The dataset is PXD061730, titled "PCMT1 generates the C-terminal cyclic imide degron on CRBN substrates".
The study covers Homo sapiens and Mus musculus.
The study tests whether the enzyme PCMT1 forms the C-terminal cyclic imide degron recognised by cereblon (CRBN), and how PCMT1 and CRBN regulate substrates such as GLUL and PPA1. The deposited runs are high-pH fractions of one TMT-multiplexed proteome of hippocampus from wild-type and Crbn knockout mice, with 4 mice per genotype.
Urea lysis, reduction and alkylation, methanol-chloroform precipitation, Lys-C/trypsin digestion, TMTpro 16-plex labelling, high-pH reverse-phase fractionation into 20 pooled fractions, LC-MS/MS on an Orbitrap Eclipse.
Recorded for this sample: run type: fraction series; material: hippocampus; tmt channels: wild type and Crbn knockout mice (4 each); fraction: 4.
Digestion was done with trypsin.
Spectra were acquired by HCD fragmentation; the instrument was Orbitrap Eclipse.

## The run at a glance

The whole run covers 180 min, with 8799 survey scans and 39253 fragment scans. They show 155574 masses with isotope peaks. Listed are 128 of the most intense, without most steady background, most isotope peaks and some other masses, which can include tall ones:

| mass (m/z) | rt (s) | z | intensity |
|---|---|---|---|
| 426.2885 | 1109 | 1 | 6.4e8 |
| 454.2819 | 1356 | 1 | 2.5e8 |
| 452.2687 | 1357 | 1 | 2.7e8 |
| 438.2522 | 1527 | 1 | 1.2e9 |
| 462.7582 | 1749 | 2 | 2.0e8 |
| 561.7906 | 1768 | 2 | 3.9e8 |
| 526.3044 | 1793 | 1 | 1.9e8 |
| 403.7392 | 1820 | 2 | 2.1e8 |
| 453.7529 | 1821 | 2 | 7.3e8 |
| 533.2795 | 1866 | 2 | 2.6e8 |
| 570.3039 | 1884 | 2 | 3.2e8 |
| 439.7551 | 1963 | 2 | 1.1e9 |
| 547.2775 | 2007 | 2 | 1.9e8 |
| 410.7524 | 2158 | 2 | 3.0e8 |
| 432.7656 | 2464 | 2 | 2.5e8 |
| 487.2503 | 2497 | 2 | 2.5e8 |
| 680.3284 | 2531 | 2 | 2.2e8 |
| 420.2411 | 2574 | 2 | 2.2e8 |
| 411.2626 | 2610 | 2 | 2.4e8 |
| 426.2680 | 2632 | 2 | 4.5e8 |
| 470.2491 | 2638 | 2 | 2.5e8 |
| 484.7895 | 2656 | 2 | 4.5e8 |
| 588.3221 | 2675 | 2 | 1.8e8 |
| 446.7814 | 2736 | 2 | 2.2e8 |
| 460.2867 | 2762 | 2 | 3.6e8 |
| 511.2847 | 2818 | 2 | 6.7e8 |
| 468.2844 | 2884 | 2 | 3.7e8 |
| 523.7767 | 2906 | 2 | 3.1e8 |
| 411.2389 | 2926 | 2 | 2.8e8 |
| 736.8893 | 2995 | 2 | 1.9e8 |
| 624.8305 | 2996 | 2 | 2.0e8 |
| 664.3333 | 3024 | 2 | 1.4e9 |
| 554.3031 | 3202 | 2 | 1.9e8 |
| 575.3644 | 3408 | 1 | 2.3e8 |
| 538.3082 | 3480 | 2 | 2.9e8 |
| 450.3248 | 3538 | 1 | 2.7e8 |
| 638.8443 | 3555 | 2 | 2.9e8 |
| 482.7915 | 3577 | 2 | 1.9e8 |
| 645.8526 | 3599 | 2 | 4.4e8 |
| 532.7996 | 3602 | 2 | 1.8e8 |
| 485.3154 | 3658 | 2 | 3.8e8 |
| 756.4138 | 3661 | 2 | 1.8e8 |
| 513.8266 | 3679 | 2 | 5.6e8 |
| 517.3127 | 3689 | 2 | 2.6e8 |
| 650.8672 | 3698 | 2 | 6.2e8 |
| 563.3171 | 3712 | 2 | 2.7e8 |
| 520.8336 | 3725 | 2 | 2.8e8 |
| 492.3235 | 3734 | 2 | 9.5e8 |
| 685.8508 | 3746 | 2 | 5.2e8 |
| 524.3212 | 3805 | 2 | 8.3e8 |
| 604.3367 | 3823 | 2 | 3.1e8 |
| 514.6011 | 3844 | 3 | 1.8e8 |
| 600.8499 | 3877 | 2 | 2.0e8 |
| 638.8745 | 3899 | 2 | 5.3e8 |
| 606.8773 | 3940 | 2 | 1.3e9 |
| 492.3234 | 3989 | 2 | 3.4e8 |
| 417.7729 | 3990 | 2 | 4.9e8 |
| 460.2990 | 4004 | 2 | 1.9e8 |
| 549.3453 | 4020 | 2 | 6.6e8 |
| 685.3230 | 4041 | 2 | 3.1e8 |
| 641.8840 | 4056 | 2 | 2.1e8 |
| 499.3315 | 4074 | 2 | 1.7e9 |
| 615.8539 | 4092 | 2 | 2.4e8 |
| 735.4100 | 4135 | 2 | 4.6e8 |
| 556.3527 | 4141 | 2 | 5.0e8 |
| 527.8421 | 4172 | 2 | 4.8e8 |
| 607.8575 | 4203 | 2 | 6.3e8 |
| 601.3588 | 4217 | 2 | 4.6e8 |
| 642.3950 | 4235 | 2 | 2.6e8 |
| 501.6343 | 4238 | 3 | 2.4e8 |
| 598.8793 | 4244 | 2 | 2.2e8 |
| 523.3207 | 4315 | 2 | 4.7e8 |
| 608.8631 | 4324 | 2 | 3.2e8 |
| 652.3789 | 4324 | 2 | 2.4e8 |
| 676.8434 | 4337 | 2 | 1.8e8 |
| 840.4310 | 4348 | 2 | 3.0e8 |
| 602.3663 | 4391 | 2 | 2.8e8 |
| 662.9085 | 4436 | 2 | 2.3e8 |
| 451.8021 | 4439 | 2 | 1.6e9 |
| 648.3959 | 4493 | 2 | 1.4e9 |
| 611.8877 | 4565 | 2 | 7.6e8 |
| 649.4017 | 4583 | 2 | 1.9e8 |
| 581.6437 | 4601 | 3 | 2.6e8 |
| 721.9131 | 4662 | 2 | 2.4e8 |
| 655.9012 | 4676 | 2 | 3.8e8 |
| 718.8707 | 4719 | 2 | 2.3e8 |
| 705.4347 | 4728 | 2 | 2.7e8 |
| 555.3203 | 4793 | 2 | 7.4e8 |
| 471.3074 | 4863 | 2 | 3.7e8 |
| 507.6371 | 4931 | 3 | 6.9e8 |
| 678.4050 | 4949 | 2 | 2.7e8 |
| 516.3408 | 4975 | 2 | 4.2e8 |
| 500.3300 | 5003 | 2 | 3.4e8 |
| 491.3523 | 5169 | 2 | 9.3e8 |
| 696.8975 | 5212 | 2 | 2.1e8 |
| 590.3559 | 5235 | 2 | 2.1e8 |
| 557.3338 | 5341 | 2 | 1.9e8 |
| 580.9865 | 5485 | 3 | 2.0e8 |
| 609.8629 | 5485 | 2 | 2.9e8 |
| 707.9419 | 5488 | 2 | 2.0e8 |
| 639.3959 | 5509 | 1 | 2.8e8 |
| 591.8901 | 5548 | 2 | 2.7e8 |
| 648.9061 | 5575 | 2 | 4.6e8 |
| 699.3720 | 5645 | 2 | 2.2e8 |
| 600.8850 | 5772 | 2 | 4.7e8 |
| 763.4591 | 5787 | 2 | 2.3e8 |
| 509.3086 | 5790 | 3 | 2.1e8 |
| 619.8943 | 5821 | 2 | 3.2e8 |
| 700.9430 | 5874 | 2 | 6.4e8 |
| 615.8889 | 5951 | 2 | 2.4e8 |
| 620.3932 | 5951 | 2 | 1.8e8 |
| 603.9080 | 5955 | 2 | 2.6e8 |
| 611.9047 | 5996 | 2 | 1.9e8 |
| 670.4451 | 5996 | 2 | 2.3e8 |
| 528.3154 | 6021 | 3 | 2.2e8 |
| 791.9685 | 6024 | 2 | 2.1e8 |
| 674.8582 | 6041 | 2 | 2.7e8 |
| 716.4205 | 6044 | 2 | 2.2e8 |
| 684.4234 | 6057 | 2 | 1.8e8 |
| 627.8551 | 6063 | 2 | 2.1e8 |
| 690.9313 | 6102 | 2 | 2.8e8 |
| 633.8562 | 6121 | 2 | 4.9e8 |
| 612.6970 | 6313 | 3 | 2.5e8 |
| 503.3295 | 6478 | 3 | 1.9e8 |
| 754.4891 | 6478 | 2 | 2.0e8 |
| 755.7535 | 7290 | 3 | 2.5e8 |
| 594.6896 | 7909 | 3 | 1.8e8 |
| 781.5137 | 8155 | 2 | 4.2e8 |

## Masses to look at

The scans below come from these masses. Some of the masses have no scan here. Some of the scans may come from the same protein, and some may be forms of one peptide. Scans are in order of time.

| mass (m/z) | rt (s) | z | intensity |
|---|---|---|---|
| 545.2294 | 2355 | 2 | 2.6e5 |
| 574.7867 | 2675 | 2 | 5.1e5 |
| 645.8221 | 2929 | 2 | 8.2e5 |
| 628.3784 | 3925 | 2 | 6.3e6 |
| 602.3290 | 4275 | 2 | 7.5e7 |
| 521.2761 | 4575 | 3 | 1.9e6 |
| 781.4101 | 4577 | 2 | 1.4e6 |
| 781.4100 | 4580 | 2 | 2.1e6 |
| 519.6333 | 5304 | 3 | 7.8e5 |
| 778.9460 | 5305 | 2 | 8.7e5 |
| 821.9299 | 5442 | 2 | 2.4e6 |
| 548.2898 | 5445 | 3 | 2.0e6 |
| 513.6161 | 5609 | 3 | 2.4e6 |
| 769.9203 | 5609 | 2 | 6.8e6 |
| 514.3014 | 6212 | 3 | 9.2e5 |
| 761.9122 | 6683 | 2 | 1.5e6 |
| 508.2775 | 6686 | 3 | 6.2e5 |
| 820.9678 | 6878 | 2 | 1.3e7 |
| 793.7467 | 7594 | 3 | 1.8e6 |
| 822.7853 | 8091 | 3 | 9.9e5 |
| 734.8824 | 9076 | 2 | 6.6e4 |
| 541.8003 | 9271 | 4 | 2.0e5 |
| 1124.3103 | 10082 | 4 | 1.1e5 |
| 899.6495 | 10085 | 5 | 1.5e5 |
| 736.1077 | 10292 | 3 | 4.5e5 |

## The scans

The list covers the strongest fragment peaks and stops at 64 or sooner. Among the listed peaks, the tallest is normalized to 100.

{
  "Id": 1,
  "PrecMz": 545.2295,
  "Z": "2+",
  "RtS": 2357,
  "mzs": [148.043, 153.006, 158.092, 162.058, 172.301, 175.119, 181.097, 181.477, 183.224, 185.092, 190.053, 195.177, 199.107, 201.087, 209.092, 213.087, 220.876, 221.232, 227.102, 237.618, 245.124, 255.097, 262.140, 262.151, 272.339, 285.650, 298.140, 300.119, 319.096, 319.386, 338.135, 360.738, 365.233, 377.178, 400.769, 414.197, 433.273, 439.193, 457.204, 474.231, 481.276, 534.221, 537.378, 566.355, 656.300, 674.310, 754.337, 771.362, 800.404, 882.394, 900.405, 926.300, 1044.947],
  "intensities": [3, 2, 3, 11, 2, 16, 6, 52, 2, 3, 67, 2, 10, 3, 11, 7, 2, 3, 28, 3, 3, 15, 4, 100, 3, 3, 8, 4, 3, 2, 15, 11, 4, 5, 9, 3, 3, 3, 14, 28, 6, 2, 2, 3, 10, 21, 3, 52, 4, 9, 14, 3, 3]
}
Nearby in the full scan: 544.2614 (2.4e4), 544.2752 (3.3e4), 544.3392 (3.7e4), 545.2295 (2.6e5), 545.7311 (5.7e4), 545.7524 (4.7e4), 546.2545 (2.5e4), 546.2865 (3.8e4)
Peptide: (+42.01)-M(+15.99)EPEAPDSR - 0.99
Protein: RNA-binding protein Nova-2 (Nova2, A0A1W2P872)
Assignments: 262.151 -> y2, 190.053 -> b1, 771.362 -> y7, 474.231 -> y4, 227.102 -> int(EP), 674.310 -> y6, 175.119 -> y1, 255.097 -> b2-CH4SO, 900.405 -> y8, 457.204 -> y4-NH3, 209.092 -> int(EP-H2O), 162.058 -> a1, 656.300 -> y6-H2O, 199.107 -> int(EP-CO), 882.394 -> y8-H2O, 298.140 -> int(PEA), 213.087 -> int(PD), 377.178 -> y3, 300.119 -> int(PDS), 158.092 -> y1-NH3, 319.096 -> b2, 754.337 -> y7-NH3, 237.618 -> y4 2+, 201.087 -> int(EA), 245.124 -> y2-NH3, 185.092 -> int(PD-CO)

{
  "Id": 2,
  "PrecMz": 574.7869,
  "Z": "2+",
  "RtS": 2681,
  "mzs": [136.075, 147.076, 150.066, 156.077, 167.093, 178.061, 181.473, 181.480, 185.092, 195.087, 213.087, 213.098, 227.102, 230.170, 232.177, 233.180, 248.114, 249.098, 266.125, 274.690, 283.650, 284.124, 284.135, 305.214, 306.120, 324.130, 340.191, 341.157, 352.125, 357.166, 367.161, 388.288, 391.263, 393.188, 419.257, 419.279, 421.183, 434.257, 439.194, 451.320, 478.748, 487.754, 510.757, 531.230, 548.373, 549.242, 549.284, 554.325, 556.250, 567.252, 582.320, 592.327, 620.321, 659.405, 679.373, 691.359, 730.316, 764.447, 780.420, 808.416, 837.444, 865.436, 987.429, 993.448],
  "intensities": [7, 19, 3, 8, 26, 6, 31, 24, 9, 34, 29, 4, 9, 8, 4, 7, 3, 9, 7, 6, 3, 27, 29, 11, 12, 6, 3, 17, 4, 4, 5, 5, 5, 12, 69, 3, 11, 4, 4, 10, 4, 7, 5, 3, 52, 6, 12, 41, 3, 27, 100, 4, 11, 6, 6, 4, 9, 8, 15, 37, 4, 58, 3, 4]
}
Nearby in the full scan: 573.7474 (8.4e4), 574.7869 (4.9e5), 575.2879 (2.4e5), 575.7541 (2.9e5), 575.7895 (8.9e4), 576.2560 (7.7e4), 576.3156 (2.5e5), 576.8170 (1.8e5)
Peptide: (+304.21)-NYPEGHQ - 0.99
Protein: NADH dehydrogenase [ubiquinone] flavoprotein 2, mitochondrial (Ndufv2, Q9D6J6)
Assignments: 582.320 -> b2, 419.257 -> b1, 865.436 -> b5, 554.325 -> a2, 808.416 -> b4, 195.087 -> int(GH), 284.135 -> y2, 284.124 -> int(PEG), 567.252 -> y5, 167.093 -> int(GH-CO), 147.076 -> y1, 341.157 -> y3, 780.420 -> a4, 305.214 -> whole tag, 421.183 -> int(PEGH), 730.316 -> y6, 227.102 -> int(PE), 266.125 -> y2-H2O, 136.075 -> imm(Y), 549.242 -> y5-H2O, 679.373 -> b3, 324.130 -> y3-NH3, 391.263 -> a1, 837.444 -> a5

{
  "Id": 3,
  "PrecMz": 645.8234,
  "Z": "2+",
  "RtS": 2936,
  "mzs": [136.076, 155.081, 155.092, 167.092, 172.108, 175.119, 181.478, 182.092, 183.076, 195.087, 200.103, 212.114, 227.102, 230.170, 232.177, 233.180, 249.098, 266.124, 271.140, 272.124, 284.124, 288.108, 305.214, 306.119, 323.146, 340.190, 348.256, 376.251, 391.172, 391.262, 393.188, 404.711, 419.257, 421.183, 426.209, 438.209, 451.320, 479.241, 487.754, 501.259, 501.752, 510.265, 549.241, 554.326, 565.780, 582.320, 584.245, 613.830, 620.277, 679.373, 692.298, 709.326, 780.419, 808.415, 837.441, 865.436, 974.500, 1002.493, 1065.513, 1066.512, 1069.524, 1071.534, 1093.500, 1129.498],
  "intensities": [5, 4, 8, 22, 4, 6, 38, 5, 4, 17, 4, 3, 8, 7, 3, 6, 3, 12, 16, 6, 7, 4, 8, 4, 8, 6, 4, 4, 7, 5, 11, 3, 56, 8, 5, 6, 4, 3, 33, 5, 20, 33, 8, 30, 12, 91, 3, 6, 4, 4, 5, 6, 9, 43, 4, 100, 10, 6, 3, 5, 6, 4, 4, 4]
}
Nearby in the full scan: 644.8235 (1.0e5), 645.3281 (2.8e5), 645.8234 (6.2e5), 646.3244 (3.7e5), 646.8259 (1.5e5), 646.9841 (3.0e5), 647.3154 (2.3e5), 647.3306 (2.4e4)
Against scan 2, this peptide measures about 142.07 Da heavier. Recurring here: scan 2's b1, b2, b3, b4 and b5. Shifted by that mass: scan 2's y2 to 426.209 (y4 here), y5 to 709.326 (y7 here).
Peptide: (+304.21)-NYPEGHQAA - 0.99
Protein: NADH dehydrogenase [ubiquinone] flavoprotein 2, mitochondrial (Ndufv2, Q9D6J6)
Assignments: 865.436 -> b5, 582.320 -> b2, 419.257 -> b1, 808.415 -> b4, 554.326 -> a2, 167.092 -> int(GH-CO), 501.752 -> b6 2+, 195.087 -> int(GH), 271.140 -> y3-H2O, 266.124 -> int(HQ), 565.780 -> b7 2+, 974.500 -> a6, 780.419 -> a4, 549.241 -> int(PEGHQ), 421.183 -> int(PEGH), 323.146 -> int(GHQ), 305.214 -> whole tag, 227.102 -> int(PE), 284.124 -> int(PEG), 1002.493 -> b6, 709.326 -> y7, 272.124 -> y3-NH3, 391.262 -> a1, 692.298 -> y7-NH3, 136.076 -> imm(Y), 426.209 -> y4, 200.103 -> int(QA), 172.108 -> int(QA-CO), 837.441 -> a5, 679.373 -> b3, 620.277 -> int(PEGHQA)

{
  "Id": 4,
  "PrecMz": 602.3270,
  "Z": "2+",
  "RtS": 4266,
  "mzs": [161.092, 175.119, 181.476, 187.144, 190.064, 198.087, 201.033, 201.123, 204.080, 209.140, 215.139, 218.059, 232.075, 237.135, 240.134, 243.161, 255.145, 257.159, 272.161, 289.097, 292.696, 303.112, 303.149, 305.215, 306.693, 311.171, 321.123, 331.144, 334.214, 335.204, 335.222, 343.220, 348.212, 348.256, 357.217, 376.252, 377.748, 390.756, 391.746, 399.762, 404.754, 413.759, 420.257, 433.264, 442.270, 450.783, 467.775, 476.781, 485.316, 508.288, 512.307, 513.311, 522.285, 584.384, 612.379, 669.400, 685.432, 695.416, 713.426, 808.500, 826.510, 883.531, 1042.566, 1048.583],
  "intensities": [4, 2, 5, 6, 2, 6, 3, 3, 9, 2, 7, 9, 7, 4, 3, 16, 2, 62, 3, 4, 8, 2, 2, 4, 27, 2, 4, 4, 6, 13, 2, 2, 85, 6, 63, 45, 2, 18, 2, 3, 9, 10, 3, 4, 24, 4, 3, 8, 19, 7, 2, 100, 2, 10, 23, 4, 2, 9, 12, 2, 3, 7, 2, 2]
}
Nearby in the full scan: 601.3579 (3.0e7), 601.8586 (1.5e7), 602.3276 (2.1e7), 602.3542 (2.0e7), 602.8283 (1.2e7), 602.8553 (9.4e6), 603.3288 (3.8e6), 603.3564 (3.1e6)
Peptide: (+304.21)-AHVTLGC(+57.02)AA - 0.99
Protein: 2',3'-cyclic-nucleotide 3'-phosphodiesterase (Cnp, P16330)
Assignments: 513.311 -> b2, 348.212 -> b4-H2O 2+, 357.217 -> b4 2+, 376.252 -> b1, 442.270 -> b6 2+, 612.379 -> b3, 485.316 -> a2, 713.426 -> b4, 584.384 -> a3, 413.759 -> b5 2+, 404.754 -> b5-H2O 2+, 695.416 -> b4-H2O, 218.059 -> int(GC(+57.02)), 204.080 -> int(C(+57.02)A-CO), 232.075 -> int(C(+57.02)A), 215.139 -> int(TL), 883.531 -> b6, 187.144 -> int(TL-CO), 348.256 -> a1, 305.215 -> whole tag, 433.264 -> b6-H2O 2+, 331.144 -> int(LGC(+57.02)), 321.123 -> y3, 161.092 -> y2, 289.097 -> int(GC(+57.02)A), 237.135 -> int(HV), 272.161 -> int(TLG), 826.510 -> b5, 201.123 -> int(VT), 522.285 -> b7 2+, 685.432 -> a4, 303.112 -> y3-H2O, 190.064 -> int(GC(+57.02)-CO), 808.500 -> b5-H2O, 209.140 -> int(HV-CO)

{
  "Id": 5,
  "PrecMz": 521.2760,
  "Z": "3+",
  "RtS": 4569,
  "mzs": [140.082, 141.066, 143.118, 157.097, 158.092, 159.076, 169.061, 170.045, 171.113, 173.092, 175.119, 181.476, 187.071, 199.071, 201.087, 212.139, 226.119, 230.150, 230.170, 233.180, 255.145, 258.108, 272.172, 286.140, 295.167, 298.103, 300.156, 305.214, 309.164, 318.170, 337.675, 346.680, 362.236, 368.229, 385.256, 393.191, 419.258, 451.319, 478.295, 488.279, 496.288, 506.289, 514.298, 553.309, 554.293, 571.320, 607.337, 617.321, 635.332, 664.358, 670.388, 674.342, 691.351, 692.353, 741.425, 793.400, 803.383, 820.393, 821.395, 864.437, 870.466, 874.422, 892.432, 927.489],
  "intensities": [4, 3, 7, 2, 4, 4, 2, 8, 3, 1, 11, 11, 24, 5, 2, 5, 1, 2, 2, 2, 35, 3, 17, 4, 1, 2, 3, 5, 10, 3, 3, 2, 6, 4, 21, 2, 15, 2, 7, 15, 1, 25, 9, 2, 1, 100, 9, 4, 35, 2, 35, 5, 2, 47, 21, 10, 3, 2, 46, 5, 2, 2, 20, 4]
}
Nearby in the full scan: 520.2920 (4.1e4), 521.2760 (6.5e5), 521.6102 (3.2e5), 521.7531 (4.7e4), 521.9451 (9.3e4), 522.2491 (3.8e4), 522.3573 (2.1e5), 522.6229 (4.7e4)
Peptide: (+304.21)-GGSQ(+0.98)GEAVGELPR - 0.99
Protein: 2',3'-cyclic-nucleotide 3'-phosphodiesterase (Cnp, P16330)
Assignments: 571.320 -> y5, 692.353 -> b5, 821.395 -> b6, 255.145 -> y2-NH3, 635.332 -> b4, 670.388 -> y6, 506.289 -> b3, 187.071 -> int(Q(+0.98)G), 385.256 -> y3, 741.425 -> y7, 892.432 -> b7, 272.172 -> y2, 419.258 -> b2, 488.279 -> b3-H2O, 175.119 -> y1, 793.400 -> a6, 514.298 -> y4, 607.337 -> a4, 478.295 -> a3, 143.118 -> int(AV-CO), 362.236 -> b1, 305.214 -> whole tag, 864.437 -> a7, 674.342 -> b5-H2O, 617.321 -> b4-H2O, 159.076 -> int(Q(+0.98)G-CO), 286.140 -> int(VGE), 368.229 -> y3-NH3, 927.489 -> y9, 158.092 -> y1-NH3, 258.108 -> int(GEA), 300.156 -> int(EAV), 171.113 -> int(AV), 803.383 -> b6-H2O, 870.466 -> y8, 157.097 -> int(VG), 553.309 -> y5-H2O, 201.087 -> int(EA), 664.358 -> a5, 874.422 -> b7-H2O, 554.293 -> y5-NH3, 496.288 -> y4-H2O, 173.092 -> int(EA-CO)

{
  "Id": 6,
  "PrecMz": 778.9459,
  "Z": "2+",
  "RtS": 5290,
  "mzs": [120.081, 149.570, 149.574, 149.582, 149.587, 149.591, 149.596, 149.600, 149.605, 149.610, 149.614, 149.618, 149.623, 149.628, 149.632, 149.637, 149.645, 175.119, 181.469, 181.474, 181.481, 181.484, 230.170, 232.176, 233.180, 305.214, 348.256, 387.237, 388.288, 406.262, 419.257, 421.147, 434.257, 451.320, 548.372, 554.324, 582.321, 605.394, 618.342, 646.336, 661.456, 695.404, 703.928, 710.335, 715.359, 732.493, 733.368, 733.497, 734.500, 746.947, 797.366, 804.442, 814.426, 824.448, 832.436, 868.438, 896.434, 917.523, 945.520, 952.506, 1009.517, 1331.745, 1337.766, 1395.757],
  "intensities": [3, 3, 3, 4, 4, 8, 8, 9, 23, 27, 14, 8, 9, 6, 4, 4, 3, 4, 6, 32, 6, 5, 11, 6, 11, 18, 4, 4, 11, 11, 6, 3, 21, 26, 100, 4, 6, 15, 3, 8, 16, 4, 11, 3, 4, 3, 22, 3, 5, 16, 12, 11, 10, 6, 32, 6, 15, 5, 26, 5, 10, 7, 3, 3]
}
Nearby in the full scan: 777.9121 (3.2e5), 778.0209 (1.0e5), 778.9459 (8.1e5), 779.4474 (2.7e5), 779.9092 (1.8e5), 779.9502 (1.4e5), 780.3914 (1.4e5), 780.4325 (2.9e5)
Peptide: (+304.21)-EM(+15.99)ESVIPK(+304.21) - 0.99
Protein: Oxysterol-binding protein-related protein 1 (Osbpl1a, Q91XL9)
Assignments: 548.372 -> y2, 832.436 -> b5-CH4SO, 451.320 -> y1, 945.520 -> b6-CH4SO, 733.368 -> b4-CH4SO, 434.257 -> b1, 305.214 -> whole tag, 746.947 -> p-CH4SO 2+, 661.456 -> y3, 896.434 -> b5, 797.366 -> b4, 406.262 -> a1, 1009.517 -> b6, 646.336 -> b3-CH4SO, 868.438 -> a5, 710.335 -> b3

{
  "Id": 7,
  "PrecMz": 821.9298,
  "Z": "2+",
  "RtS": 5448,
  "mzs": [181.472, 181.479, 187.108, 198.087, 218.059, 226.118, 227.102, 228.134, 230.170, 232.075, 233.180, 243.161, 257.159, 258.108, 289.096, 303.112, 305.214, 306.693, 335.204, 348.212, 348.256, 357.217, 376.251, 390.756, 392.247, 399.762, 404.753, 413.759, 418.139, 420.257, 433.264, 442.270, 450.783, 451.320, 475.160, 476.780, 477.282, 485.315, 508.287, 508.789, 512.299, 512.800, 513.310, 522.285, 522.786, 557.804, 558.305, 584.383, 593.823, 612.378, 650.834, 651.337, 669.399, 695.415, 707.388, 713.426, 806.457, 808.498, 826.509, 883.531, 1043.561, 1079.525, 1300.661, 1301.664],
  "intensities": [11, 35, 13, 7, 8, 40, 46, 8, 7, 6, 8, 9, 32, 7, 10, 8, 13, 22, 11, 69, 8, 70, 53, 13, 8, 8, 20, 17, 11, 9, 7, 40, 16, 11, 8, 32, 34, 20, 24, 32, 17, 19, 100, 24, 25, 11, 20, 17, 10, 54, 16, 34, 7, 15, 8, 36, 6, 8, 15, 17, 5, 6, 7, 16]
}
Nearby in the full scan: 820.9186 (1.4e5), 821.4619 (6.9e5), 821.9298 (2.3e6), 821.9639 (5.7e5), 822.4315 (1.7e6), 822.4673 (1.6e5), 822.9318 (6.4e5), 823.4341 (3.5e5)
Compared with scan 4, the neutral mass is about 439.21 Da heavier. Recurring here: that scan's b1, b2, b3, b4, b5, b6, b6 2+ and b7 2+.
Peptide: (+304.21)-AHVTLGC(+57.02)AADVQP - 0.99
Protein: 2',3'-cyclic-nucleotide 3'-phosphodiesterase (Cnp, P16330)
Assignments: 513.310 -> b2, 612.378 -> b3, 376.251 -> b1, 227.102 -> y2-NH3, 226.118 -> y2-H2O, 442.270 -> b6 2+, 713.426 -> b4, 522.786 -> b7 2+ M+1, 522.285 -> b7 2+, 485.315 -> a2, 883.531 -> b6, 584.383 -> a3, 650.834 -> b10 2+, 826.509 -> b5, 695.415 -> b4-H2O, 305.214 -> whole tag, 557.804 -> b8 2+, 418.139 -> int(C(+57.02)AAD), 289.096 -> int(GC(+57.02)A), 808.498 -> b5-H2O, 348.256 -> a1, 303.112 -> int(C(+57.02)AA), 1300.661 -> b10, 433.264 -> b6-H2O 2+, 258.108 -> int(AAD), 1043.561 -> b7

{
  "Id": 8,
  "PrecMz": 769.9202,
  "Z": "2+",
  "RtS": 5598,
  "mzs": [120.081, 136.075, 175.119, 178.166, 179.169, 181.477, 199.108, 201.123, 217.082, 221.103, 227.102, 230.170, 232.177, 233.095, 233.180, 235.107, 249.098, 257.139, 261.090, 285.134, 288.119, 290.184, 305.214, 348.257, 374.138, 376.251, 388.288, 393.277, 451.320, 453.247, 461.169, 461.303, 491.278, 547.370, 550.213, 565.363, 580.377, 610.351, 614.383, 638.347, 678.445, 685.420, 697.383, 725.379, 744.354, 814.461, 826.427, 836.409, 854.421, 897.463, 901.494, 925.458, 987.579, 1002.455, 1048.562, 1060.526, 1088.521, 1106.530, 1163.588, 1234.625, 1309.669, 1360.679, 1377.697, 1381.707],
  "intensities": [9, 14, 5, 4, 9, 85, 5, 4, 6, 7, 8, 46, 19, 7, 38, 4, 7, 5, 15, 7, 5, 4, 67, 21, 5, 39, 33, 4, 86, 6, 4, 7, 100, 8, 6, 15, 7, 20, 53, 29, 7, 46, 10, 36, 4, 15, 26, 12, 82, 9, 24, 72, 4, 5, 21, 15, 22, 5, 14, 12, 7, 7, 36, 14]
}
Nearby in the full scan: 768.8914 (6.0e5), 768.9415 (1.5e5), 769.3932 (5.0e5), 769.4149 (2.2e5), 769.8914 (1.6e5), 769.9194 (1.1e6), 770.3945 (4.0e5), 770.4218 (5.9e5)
Peptide: (+304.21)-ADFSEAYK(+304.21) - 0.99
Protein: 2',3'-cyclic-nucleotide 3'-phosphodiesterase (Cnp, P16330)
Assignments: 491.278 -> b2, 451.320 -> y1, 854.421 -> b5, 925.458 -> b6, 305.214 -> whole tag, 614.383 -> y2, 685.420 -> y3, 376.251 -> b1, 725.379 -> b4, 638.347 -> b3, 826.427 -> a5, 901.494 -> y5, 1088.521 -> b7, 1048.562 -> y6, 348.257 -> a1, 610.351 -> a3, 814.461 -> y4, 1060.526 -> a7, 136.075 -> imm(Y), 1163.588 -> y7, 836.409 -> b5-H2O, 697.383 -> a4, 897.463 -> a6, 120.081 -> imm(F), 217.082 -> int(SE), 288.119 -> int(SEA), 235.107 -> int(FS)

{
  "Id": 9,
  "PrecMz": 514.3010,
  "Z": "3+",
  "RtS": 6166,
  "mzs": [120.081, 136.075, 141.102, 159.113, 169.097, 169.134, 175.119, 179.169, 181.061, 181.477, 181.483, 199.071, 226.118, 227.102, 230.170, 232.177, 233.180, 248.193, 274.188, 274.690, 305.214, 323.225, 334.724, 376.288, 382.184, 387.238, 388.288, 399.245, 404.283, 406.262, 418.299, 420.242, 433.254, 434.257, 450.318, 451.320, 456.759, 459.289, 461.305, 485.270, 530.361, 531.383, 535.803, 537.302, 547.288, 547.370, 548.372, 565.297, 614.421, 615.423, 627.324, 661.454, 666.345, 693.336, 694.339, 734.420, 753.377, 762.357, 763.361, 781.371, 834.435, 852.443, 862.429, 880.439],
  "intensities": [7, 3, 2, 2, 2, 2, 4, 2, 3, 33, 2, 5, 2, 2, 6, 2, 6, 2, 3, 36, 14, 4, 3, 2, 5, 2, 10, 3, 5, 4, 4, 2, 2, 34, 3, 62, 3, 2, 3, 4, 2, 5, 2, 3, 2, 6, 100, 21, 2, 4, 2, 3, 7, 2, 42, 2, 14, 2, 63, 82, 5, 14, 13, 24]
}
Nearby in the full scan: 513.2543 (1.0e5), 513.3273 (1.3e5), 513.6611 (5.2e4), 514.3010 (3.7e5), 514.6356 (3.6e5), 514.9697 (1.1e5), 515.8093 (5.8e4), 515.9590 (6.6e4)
Relative to scan 6, this peptide measures about 16.00 Da lighter. Shared peaks include scan 6's b1, y1, y2 and y3. Shifted by that mass: that scan's b3 to 694.339, b4 to 781.371, b5 to 880.439.
Peptide: (+304.21)-EMESVIPK(+304.21) - 0.99
Protein: Oxysterol-binding protein-related protein 1 (Osbpl1a, Q91XL9)
Assignments: 548.372 -> y2, 781.371 -> b4, 763.361 -> b4-H2O, 451.320 -> y1, 694.339 -> b3, 274.690 -> y2 2+, 434.257 -> b1, 880.439 -> b5, 565.297 -> b2, 305.214 -> whole tag, 753.377 -> a4, 852.443 -> a5, 862.429 -> b5-H2O, 666.345 -> a3, 406.262 -> a1, 537.302 -> a2, 661.454 -> y3, 547.288 -> b2-H2O, 530.361 -> y2-H2O

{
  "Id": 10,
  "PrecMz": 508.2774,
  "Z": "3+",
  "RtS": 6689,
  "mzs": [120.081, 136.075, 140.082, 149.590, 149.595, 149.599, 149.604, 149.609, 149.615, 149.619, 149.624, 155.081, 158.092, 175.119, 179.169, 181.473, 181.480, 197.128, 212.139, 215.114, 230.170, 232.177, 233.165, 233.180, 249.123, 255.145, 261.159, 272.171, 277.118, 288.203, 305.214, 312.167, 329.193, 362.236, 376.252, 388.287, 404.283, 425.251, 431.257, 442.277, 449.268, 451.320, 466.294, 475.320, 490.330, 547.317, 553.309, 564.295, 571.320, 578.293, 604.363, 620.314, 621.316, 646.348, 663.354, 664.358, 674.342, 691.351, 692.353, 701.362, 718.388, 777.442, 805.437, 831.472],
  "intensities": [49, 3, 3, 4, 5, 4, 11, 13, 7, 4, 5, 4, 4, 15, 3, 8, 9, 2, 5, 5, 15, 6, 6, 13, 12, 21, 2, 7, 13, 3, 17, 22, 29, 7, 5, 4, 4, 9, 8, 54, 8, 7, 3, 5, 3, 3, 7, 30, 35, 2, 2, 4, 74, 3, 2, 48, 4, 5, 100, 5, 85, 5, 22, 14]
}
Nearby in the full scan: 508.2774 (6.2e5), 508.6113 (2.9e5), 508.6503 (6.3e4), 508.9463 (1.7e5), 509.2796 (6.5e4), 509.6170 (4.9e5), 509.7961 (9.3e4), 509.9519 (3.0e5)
Peptide: (+304.21)-GSDGAIFELGPR - 0.99
Protein: Protoporphyrinogen oxidase (Ppox, P51175)
Assignments: 692.353 -> b5, 718.388 -> y6, 621.316 -> b4, 442.277 -> y4, 120.081 -> imm(F), 664.358 -> a5, 571.320 -> y5, 564.295 -> b3, 329.193 -> y3, 312.167 -> y3-NH3, 805.437 -> b6, 255.145 -> y2-NH3, 305.214 -> whole tag, 175.119 -> y1, 831.472 -> y7, 277.118 -> int(FE), 249.123 -> int(FE-CO), 425.251 -> y4-NH3, 431.257 -> b2-H2O, 449.268 -> b2, 362.236 -> b1, 272.171 -> y2, 553.309 -> y5-H2O, 233.165 -> int(IF-CO), 777.442 -> a6, 701.362 -> y6-NH3, 674.342 -> b5-H2O, 158.092 -> y1-NH3, 155.081 -> int(GP), 261.159 -> int(IF)

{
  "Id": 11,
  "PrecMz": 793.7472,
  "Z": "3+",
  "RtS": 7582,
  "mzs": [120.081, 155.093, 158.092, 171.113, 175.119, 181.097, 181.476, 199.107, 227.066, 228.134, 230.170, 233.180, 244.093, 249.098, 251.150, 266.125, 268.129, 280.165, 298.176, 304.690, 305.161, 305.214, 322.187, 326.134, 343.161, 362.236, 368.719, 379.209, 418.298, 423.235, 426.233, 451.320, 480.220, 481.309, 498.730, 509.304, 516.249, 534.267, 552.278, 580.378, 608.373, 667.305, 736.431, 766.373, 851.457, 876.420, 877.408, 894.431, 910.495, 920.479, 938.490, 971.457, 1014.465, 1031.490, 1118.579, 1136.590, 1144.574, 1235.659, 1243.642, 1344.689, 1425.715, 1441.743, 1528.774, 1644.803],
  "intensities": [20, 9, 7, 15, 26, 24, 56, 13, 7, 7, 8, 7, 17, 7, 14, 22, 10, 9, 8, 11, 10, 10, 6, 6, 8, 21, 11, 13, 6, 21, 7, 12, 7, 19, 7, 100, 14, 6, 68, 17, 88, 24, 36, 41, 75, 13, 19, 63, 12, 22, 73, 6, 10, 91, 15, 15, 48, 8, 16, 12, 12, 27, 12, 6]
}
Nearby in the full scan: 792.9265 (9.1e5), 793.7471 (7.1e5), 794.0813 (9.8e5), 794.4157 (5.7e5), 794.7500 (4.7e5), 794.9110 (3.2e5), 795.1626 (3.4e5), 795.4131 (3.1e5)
Peptide: (+304.21)-GFVQDSPTVIHQVDETFR - 0.99
Protein: Protein OSCP1 (Oscp1, Q8BHW2)
Assignments: 509.304 -> b2, 1031.490 -> y8, 608.373 -> b3, 851.457 -> b5, 938.490 -> b6, 552.278 -> y4, 894.431 -> y7, 1144.574 -> y9, 766.373 -> y6, 736.431 -> b4, 1441.743 -> y12, 175.119 -> y1, 181.097 -> int(PT-H2O), 667.305 -> y5, 266.125 -> int(HQ), 920.479 -> b6-H2O, 362.236 -> b1, 423.235 -> y3, 120.081 -> imm(F), 877.408 -> y7-NH3, 481.309 -> a2, 244.093 -> int(QD), 580.378 -> a3, 1243.642 -> y10, 1136.590 -> b8, 171.113 -> int(PT-CO), 1118.579 -> b8-H2O, 516.249 -> y8 2+, 251.150 -> int(IH), 379.209 -> int(IHQ), 199.107 -> int(PT), 876.420 -> y7-H2O, 910.495 -> a6, 1344.689 -> y11, 1528.774 -> y13, 305.214 -> whole tag, 1014.465 -> y8-NH3, 268.129 -> y4-NH3 2+, 305.161 -> y2-NH3, 280.165 -> int(PTV-H2O), 1235.659 -> b9, 343.161 -> int(VQD), 298.176 -> int(PTV), 480.220 -> int(HQVD), 228.134 -> int(VQ), 158.092 -> y1-NH3, 322.187 -> y2, 534.267 -> y4-H2O

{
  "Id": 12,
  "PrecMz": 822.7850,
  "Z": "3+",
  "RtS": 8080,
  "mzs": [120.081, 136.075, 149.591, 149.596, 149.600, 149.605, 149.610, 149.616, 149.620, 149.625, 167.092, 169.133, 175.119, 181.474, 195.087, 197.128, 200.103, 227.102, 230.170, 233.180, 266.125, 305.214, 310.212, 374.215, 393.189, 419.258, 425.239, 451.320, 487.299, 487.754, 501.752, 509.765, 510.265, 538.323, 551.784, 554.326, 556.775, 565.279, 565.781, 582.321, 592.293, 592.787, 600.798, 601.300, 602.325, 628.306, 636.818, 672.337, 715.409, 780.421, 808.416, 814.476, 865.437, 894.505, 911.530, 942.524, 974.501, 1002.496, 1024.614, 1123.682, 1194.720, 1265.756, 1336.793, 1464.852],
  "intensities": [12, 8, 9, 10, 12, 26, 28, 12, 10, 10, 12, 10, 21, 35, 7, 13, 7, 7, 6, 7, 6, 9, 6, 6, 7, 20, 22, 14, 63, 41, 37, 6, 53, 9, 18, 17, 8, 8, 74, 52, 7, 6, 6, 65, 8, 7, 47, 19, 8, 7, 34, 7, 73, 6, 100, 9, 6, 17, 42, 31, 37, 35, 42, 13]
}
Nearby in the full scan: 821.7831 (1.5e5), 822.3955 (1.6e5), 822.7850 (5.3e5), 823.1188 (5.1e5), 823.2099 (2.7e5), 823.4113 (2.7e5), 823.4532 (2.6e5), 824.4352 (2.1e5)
Against scan 3, the neutral mass is about 1175.70 Da heavier. The peaks in common include scan 3's b1, b2, b4, b5, b6, b6 2+ and b7 2+.
Peptide: (+304.21)-NYPEGHQAAAVLPVLDLAQR - 0.99
Protein: NADH dehydrogenase [ubiquinone] flavoprotein 2, mitochondrial (Ndufv2, Q9D6J6)
Assignments: 911.530 -> y8, 565.781 -> b7 2+, 865.437 -> b5, 601.300 -> b8 2+, 487.299 -> y4, 582.321 -> b2, 636.818 -> b9 2+, 1336.793 -> y13, 1024.614 -> y9, 501.752 -> b6 2+, 1194.720 -> y11, 1265.756 -> y12, 808.416 -> b4, 1123.682 -> y10, 425.239 -> int(PVLD), 175.119 -> y1, 419.258 -> b1, 672.337 -> b10 2+, 1002.496 -> b6, 554.326 -> a2, 197.128 -> int(PV), 1464.852 -> y14, 167.092 -> int(GH-CO), 169.133 -> int(PV-CO), 538.323 -> int(PVLDL), 305.214 -> whole tag, 136.075 -> imm(Y), 715.409 -> y6, 602.325 -> y5, 556.775 -> b7-H2O 2+, 195.087 -> int(GH), 628.306 -> b9-NH3 2+, 227.102 -> int(PE), 780.421 -> a4, 200.103 -> int(QA), 592.293 -> b8-H2O 2+, 814.476 -> y7, 266.125 -> int(HQ), 974.501 -> a6, 310.212 -> int(VLP), 592.787 -> b8-NH3 2+, 374.215 -> y3

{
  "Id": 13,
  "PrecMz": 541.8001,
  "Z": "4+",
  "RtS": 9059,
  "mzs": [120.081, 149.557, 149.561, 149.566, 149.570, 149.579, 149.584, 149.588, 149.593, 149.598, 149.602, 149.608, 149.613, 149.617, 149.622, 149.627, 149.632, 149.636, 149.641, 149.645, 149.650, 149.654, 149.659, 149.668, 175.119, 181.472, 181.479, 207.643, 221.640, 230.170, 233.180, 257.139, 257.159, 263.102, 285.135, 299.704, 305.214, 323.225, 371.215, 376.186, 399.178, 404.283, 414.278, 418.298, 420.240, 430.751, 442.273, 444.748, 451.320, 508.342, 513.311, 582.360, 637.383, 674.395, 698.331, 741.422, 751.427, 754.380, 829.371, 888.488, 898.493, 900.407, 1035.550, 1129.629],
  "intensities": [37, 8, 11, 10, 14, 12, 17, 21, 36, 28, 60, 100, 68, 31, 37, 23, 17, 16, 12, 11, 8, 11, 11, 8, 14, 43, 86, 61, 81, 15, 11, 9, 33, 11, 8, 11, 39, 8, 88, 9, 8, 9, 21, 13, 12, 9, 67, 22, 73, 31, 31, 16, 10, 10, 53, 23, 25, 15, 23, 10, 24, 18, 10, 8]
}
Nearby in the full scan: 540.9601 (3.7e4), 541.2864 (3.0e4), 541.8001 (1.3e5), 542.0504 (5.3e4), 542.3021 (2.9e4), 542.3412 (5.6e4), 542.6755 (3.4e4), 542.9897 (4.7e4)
Peptide: (+304.21)-HALDFIQHFNEGK(+304.21) - 0.99
Protein: Aspartoacylase (Aspa, Q8R3P0)
Assignments: 371.215 -> b4 2+, 221.640 -> b1 2+, 451.320 -> y1, 442.273 -> b1, 305.214 -> whole tag, 120.081 -> imm(F), 257.159 -> b2 2+, 508.342 -> y2, 513.311 -> b2, 751.427 -> y4, 898.493 -> y5, 741.422 -> b4, 444.748 -> b5 2+, 414.278 -> a1, 637.383 -> y3, 1035.550 -> y6, 888.488 -> b5, 376.186 -> int(LDF), 1129.629 -> b7, 399.178 -> int(HFN)

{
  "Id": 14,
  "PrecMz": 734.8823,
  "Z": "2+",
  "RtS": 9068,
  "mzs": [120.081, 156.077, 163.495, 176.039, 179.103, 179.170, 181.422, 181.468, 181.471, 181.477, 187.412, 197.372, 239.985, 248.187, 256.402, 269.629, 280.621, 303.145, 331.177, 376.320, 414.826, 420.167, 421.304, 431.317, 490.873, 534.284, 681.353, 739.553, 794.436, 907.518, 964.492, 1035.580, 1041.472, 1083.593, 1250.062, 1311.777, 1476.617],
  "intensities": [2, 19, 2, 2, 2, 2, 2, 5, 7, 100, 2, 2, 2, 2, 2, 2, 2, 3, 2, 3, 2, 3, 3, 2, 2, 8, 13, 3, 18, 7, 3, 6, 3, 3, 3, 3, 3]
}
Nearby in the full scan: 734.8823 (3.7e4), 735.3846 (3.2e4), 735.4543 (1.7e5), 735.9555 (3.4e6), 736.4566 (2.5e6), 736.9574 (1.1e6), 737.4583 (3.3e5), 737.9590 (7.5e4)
Peptide: (+304.21)-NDFLIQMFH - 0.99
Protein: Aspartoacylase (Aspa, Q8R3P0)
Assignments: 156.077 -> y1, 794.436 -> b4, 681.353 -> b3, 534.284 -> b2, 907.518 -> b5, 1035.580 -> b6, 303.145 -> y2, 120.081 -> imm(F)

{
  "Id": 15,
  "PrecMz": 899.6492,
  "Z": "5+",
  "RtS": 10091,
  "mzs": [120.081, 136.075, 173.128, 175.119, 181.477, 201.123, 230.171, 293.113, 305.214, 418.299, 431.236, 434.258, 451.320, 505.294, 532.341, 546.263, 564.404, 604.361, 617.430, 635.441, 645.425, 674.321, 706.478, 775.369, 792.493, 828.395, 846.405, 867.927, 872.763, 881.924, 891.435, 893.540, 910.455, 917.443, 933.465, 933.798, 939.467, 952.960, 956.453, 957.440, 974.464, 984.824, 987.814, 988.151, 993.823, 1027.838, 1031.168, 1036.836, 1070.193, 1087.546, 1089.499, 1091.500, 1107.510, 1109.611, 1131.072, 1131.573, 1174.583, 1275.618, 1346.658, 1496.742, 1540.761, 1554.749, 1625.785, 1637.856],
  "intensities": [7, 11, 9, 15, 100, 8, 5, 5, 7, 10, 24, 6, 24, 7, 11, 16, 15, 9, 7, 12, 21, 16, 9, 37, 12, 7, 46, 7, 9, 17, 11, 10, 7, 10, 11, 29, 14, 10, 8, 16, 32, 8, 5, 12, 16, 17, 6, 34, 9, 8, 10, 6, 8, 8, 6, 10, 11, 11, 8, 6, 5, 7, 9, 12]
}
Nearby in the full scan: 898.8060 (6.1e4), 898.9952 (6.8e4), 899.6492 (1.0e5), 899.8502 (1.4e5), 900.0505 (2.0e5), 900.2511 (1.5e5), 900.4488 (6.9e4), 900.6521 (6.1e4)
Peptide: (+304.21)-LNLFTTDEEEEHAALSRPEELSYEVISIQATQDQQR - 0.99
Protein: Protein OSCP1 (Oscp1, Q8BHW2)
Assignments: 846.405 -> y7, 775.369 -> y6, 1036.836 -> b24 3+, 974.464 -> y8, 431.236 -> y3, 645.425 -> b3, 881.924 -> b12 2+, 674.321 -> y5, 546.263 -> y4, 957.440 -> y8-NH3, 993.823 -> b23 3+, 175.119 -> y1, 939.467 -> b22 3+, 792.493 -> b4, 136.075 -> imm(Y), 1174.583 -> y10, 532.341 -> b2, 418.299 -> b1, 1131.573 -> b17 2+ M+1, 893.540 -> b5, 917.443 -> b13 2+, 952.960 -> b14 2+, 173.128 -> int(LS-CO), 1625.785 -> b11, 872.763 -> b20 3+, 1087.546 -> y9, 201.123 -> int(LS), 1109.611 -> b7, 956.453 -> y8-H2O, 305.214 -> whole tag, 120.081 -> imm(F), 1554.749 -> b24 2+, 828.395 -> y7-H2O, 617.430 -> a3, 910.455 -> b21 3+, 1496.742 -> b10, 1131.072 -> b17 2+, 293.113 -> int(YE)

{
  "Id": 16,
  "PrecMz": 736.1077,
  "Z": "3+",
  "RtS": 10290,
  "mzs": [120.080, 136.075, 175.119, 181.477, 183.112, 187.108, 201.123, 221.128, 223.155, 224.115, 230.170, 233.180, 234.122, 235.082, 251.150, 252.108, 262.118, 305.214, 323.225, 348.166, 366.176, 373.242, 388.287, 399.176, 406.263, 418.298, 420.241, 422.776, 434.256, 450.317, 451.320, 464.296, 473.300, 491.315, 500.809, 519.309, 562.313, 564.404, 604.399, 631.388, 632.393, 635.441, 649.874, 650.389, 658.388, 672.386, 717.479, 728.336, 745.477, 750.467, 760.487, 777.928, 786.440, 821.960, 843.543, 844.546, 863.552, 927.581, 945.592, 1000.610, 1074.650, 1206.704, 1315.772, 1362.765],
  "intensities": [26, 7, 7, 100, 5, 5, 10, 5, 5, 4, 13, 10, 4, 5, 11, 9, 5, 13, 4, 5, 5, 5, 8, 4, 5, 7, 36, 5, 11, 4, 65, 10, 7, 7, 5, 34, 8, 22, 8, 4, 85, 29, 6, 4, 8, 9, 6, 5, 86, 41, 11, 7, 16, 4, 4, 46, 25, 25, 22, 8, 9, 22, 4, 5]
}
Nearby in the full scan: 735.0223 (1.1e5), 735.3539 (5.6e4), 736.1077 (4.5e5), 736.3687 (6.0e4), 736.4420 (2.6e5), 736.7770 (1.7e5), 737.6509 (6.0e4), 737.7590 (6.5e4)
Peptide: (+304.21)-DVLLVTFNHLDAIK(+304.21) - 0.99
Protein: Protein OSCP1 (Oscp1, Q8BHW2)
Assignments: 745.477 -> b4, 632.393 -> b3, 451.320 -> y1, 844.546 -> b5, 750.467 -> y4, 420.241 -> b1, 519.309 -> b2, 635.441 -> y3, 120.080 -> imm(F), 927.581 -> b6-H2O, 863.552 -> y5, 564.404 -> y2, 945.592 -> b6, 1206.704 -> b8, 786.440 -> b11 2+, 305.214 -> whole tag, 251.150 -> int(HL), 201.123 -> int(VT), 252.108 -> int(NH), 672.386 -> b9 2+, 1074.650 -> b7-H2O, 1000.610 -> y6, 604.399 -> a3, 491.315 -> a2, 777.928 -> b11-NH3 2+, 717.479 -> a4, 500.809 -> y6 2+, 1362.765 -> y9, 262.118 -> int(FN), 183.112 -> int(VT-H2O), 366.176 -> int(HLD), 223.155 -> int(HL-CO), 399.176 -> int(FNH), 234.122 -> int(FN-CO), 821.960 -> b12 2+, 224.115 -> int(NH-CO)

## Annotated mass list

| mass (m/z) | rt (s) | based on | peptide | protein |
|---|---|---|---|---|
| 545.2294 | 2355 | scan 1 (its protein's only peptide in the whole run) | (+42.01)-M(+15.99)EPEAPDSR | Nova2 (rests on one peptide) |
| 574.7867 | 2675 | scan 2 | (+304.21)-NYPEGHQ | Ndufv2 |
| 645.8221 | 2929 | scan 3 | (+304.21)-NYPEGHQAA | Ndufv2 |
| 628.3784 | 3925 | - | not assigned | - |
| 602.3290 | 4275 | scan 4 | (+304.21)-AHVTLGC(+57.02)AA | Cnp |
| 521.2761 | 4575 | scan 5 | (+304.21)-GGSQ(+0.98)GEAVGELPR | Cnp |
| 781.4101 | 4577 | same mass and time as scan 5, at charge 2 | (+304.21)-GGSQ(+0.98)GEAVGELPR | Cnp |
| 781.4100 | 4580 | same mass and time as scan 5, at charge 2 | (+304.21)-GGSQ(+0.98)GEAVGELPR | Cnp |
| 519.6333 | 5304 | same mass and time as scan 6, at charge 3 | (+304.21)-EM(+15.99)ESVIPK(+304.21) | Osbpl1a |
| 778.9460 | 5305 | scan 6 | (+304.21)-EM(+15.99)ESVIPK(+304.21) | Osbpl1a |
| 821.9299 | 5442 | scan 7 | (+304.21)-AHVTLGC(+57.02)AADVQP | Cnp |
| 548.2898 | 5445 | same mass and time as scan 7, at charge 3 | (+304.21)-AHVTLGC(+57.02)AADVQP | Cnp |
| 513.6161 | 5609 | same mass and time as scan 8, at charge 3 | (+304.21)-ADFSEAYK(+304.21) | Cnp |
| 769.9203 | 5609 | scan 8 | (+304.21)-ADFSEAYK(+304.21) | Cnp |
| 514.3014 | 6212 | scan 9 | (+304.21)-EMESVIPK(+304.21) | Osbpl1a |
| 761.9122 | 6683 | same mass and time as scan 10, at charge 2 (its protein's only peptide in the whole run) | (+304.21)-GSDGAIFELGPR | Ppox (rests on one peptide) |
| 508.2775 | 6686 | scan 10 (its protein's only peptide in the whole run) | (+304.21)-GSDGAIFELGPR | Ppox (rests on one peptide) |
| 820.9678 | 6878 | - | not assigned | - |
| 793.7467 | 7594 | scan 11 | (+304.21)-GFVQDSPTVIHQVDETFR | Oscp1 |
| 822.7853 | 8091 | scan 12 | (+304.21)-NYPEGHQAAAVLPVLDLAQR | Ndufv2 |
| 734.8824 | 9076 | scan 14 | (+304.21)-NDFLIQMFH | Aspa |
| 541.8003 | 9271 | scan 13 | (+304.21)-HALDFIQHFNEGK(+304.21) | Aspa |
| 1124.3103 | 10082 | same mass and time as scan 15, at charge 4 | (+304.21)-LNLFTTDEEEEHAALSRPEELSYEVISIQATQDQQR | Oscp1 |
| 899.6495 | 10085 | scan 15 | (+304.21)-LNLFTTDEEEEHAALSRPEELSYEVISIQATQDQQR | Oscp1 |
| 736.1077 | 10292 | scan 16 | (+304.21)-DVLLVTFNHLDAIK(+304.21) | Oscp1 |

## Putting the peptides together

- Scans 2, 3 and 12: 3 peptides of NADH dehydrogenase [ubiquinone] flavoprotein 2, mitochondrial (Ndufv2, Q9D6J6). These scans cover residues 68-87 of its 248 residues.
- Scans 4, 5, 7 and 8: 4 peptides of 2',3'-cyclic-nucleotide 3'-phosphodiesterase (Cnp, P16330). These scans cover residues 94-101, 328-340 and 356-368 of its 420 residues.
- Scans 11, 15 and 16: 3 peptides of Protein OSCP1 (Oscp1, Q8BHW2). These scans cover residues 110-141 and 310-345 of its 379 residues.
- Scans 13 and 14: 2 peptides of Aspartoacylase (Aspa, Q8R3P0). These scans cover residues 132-140 and 200-212 of its 312 residues.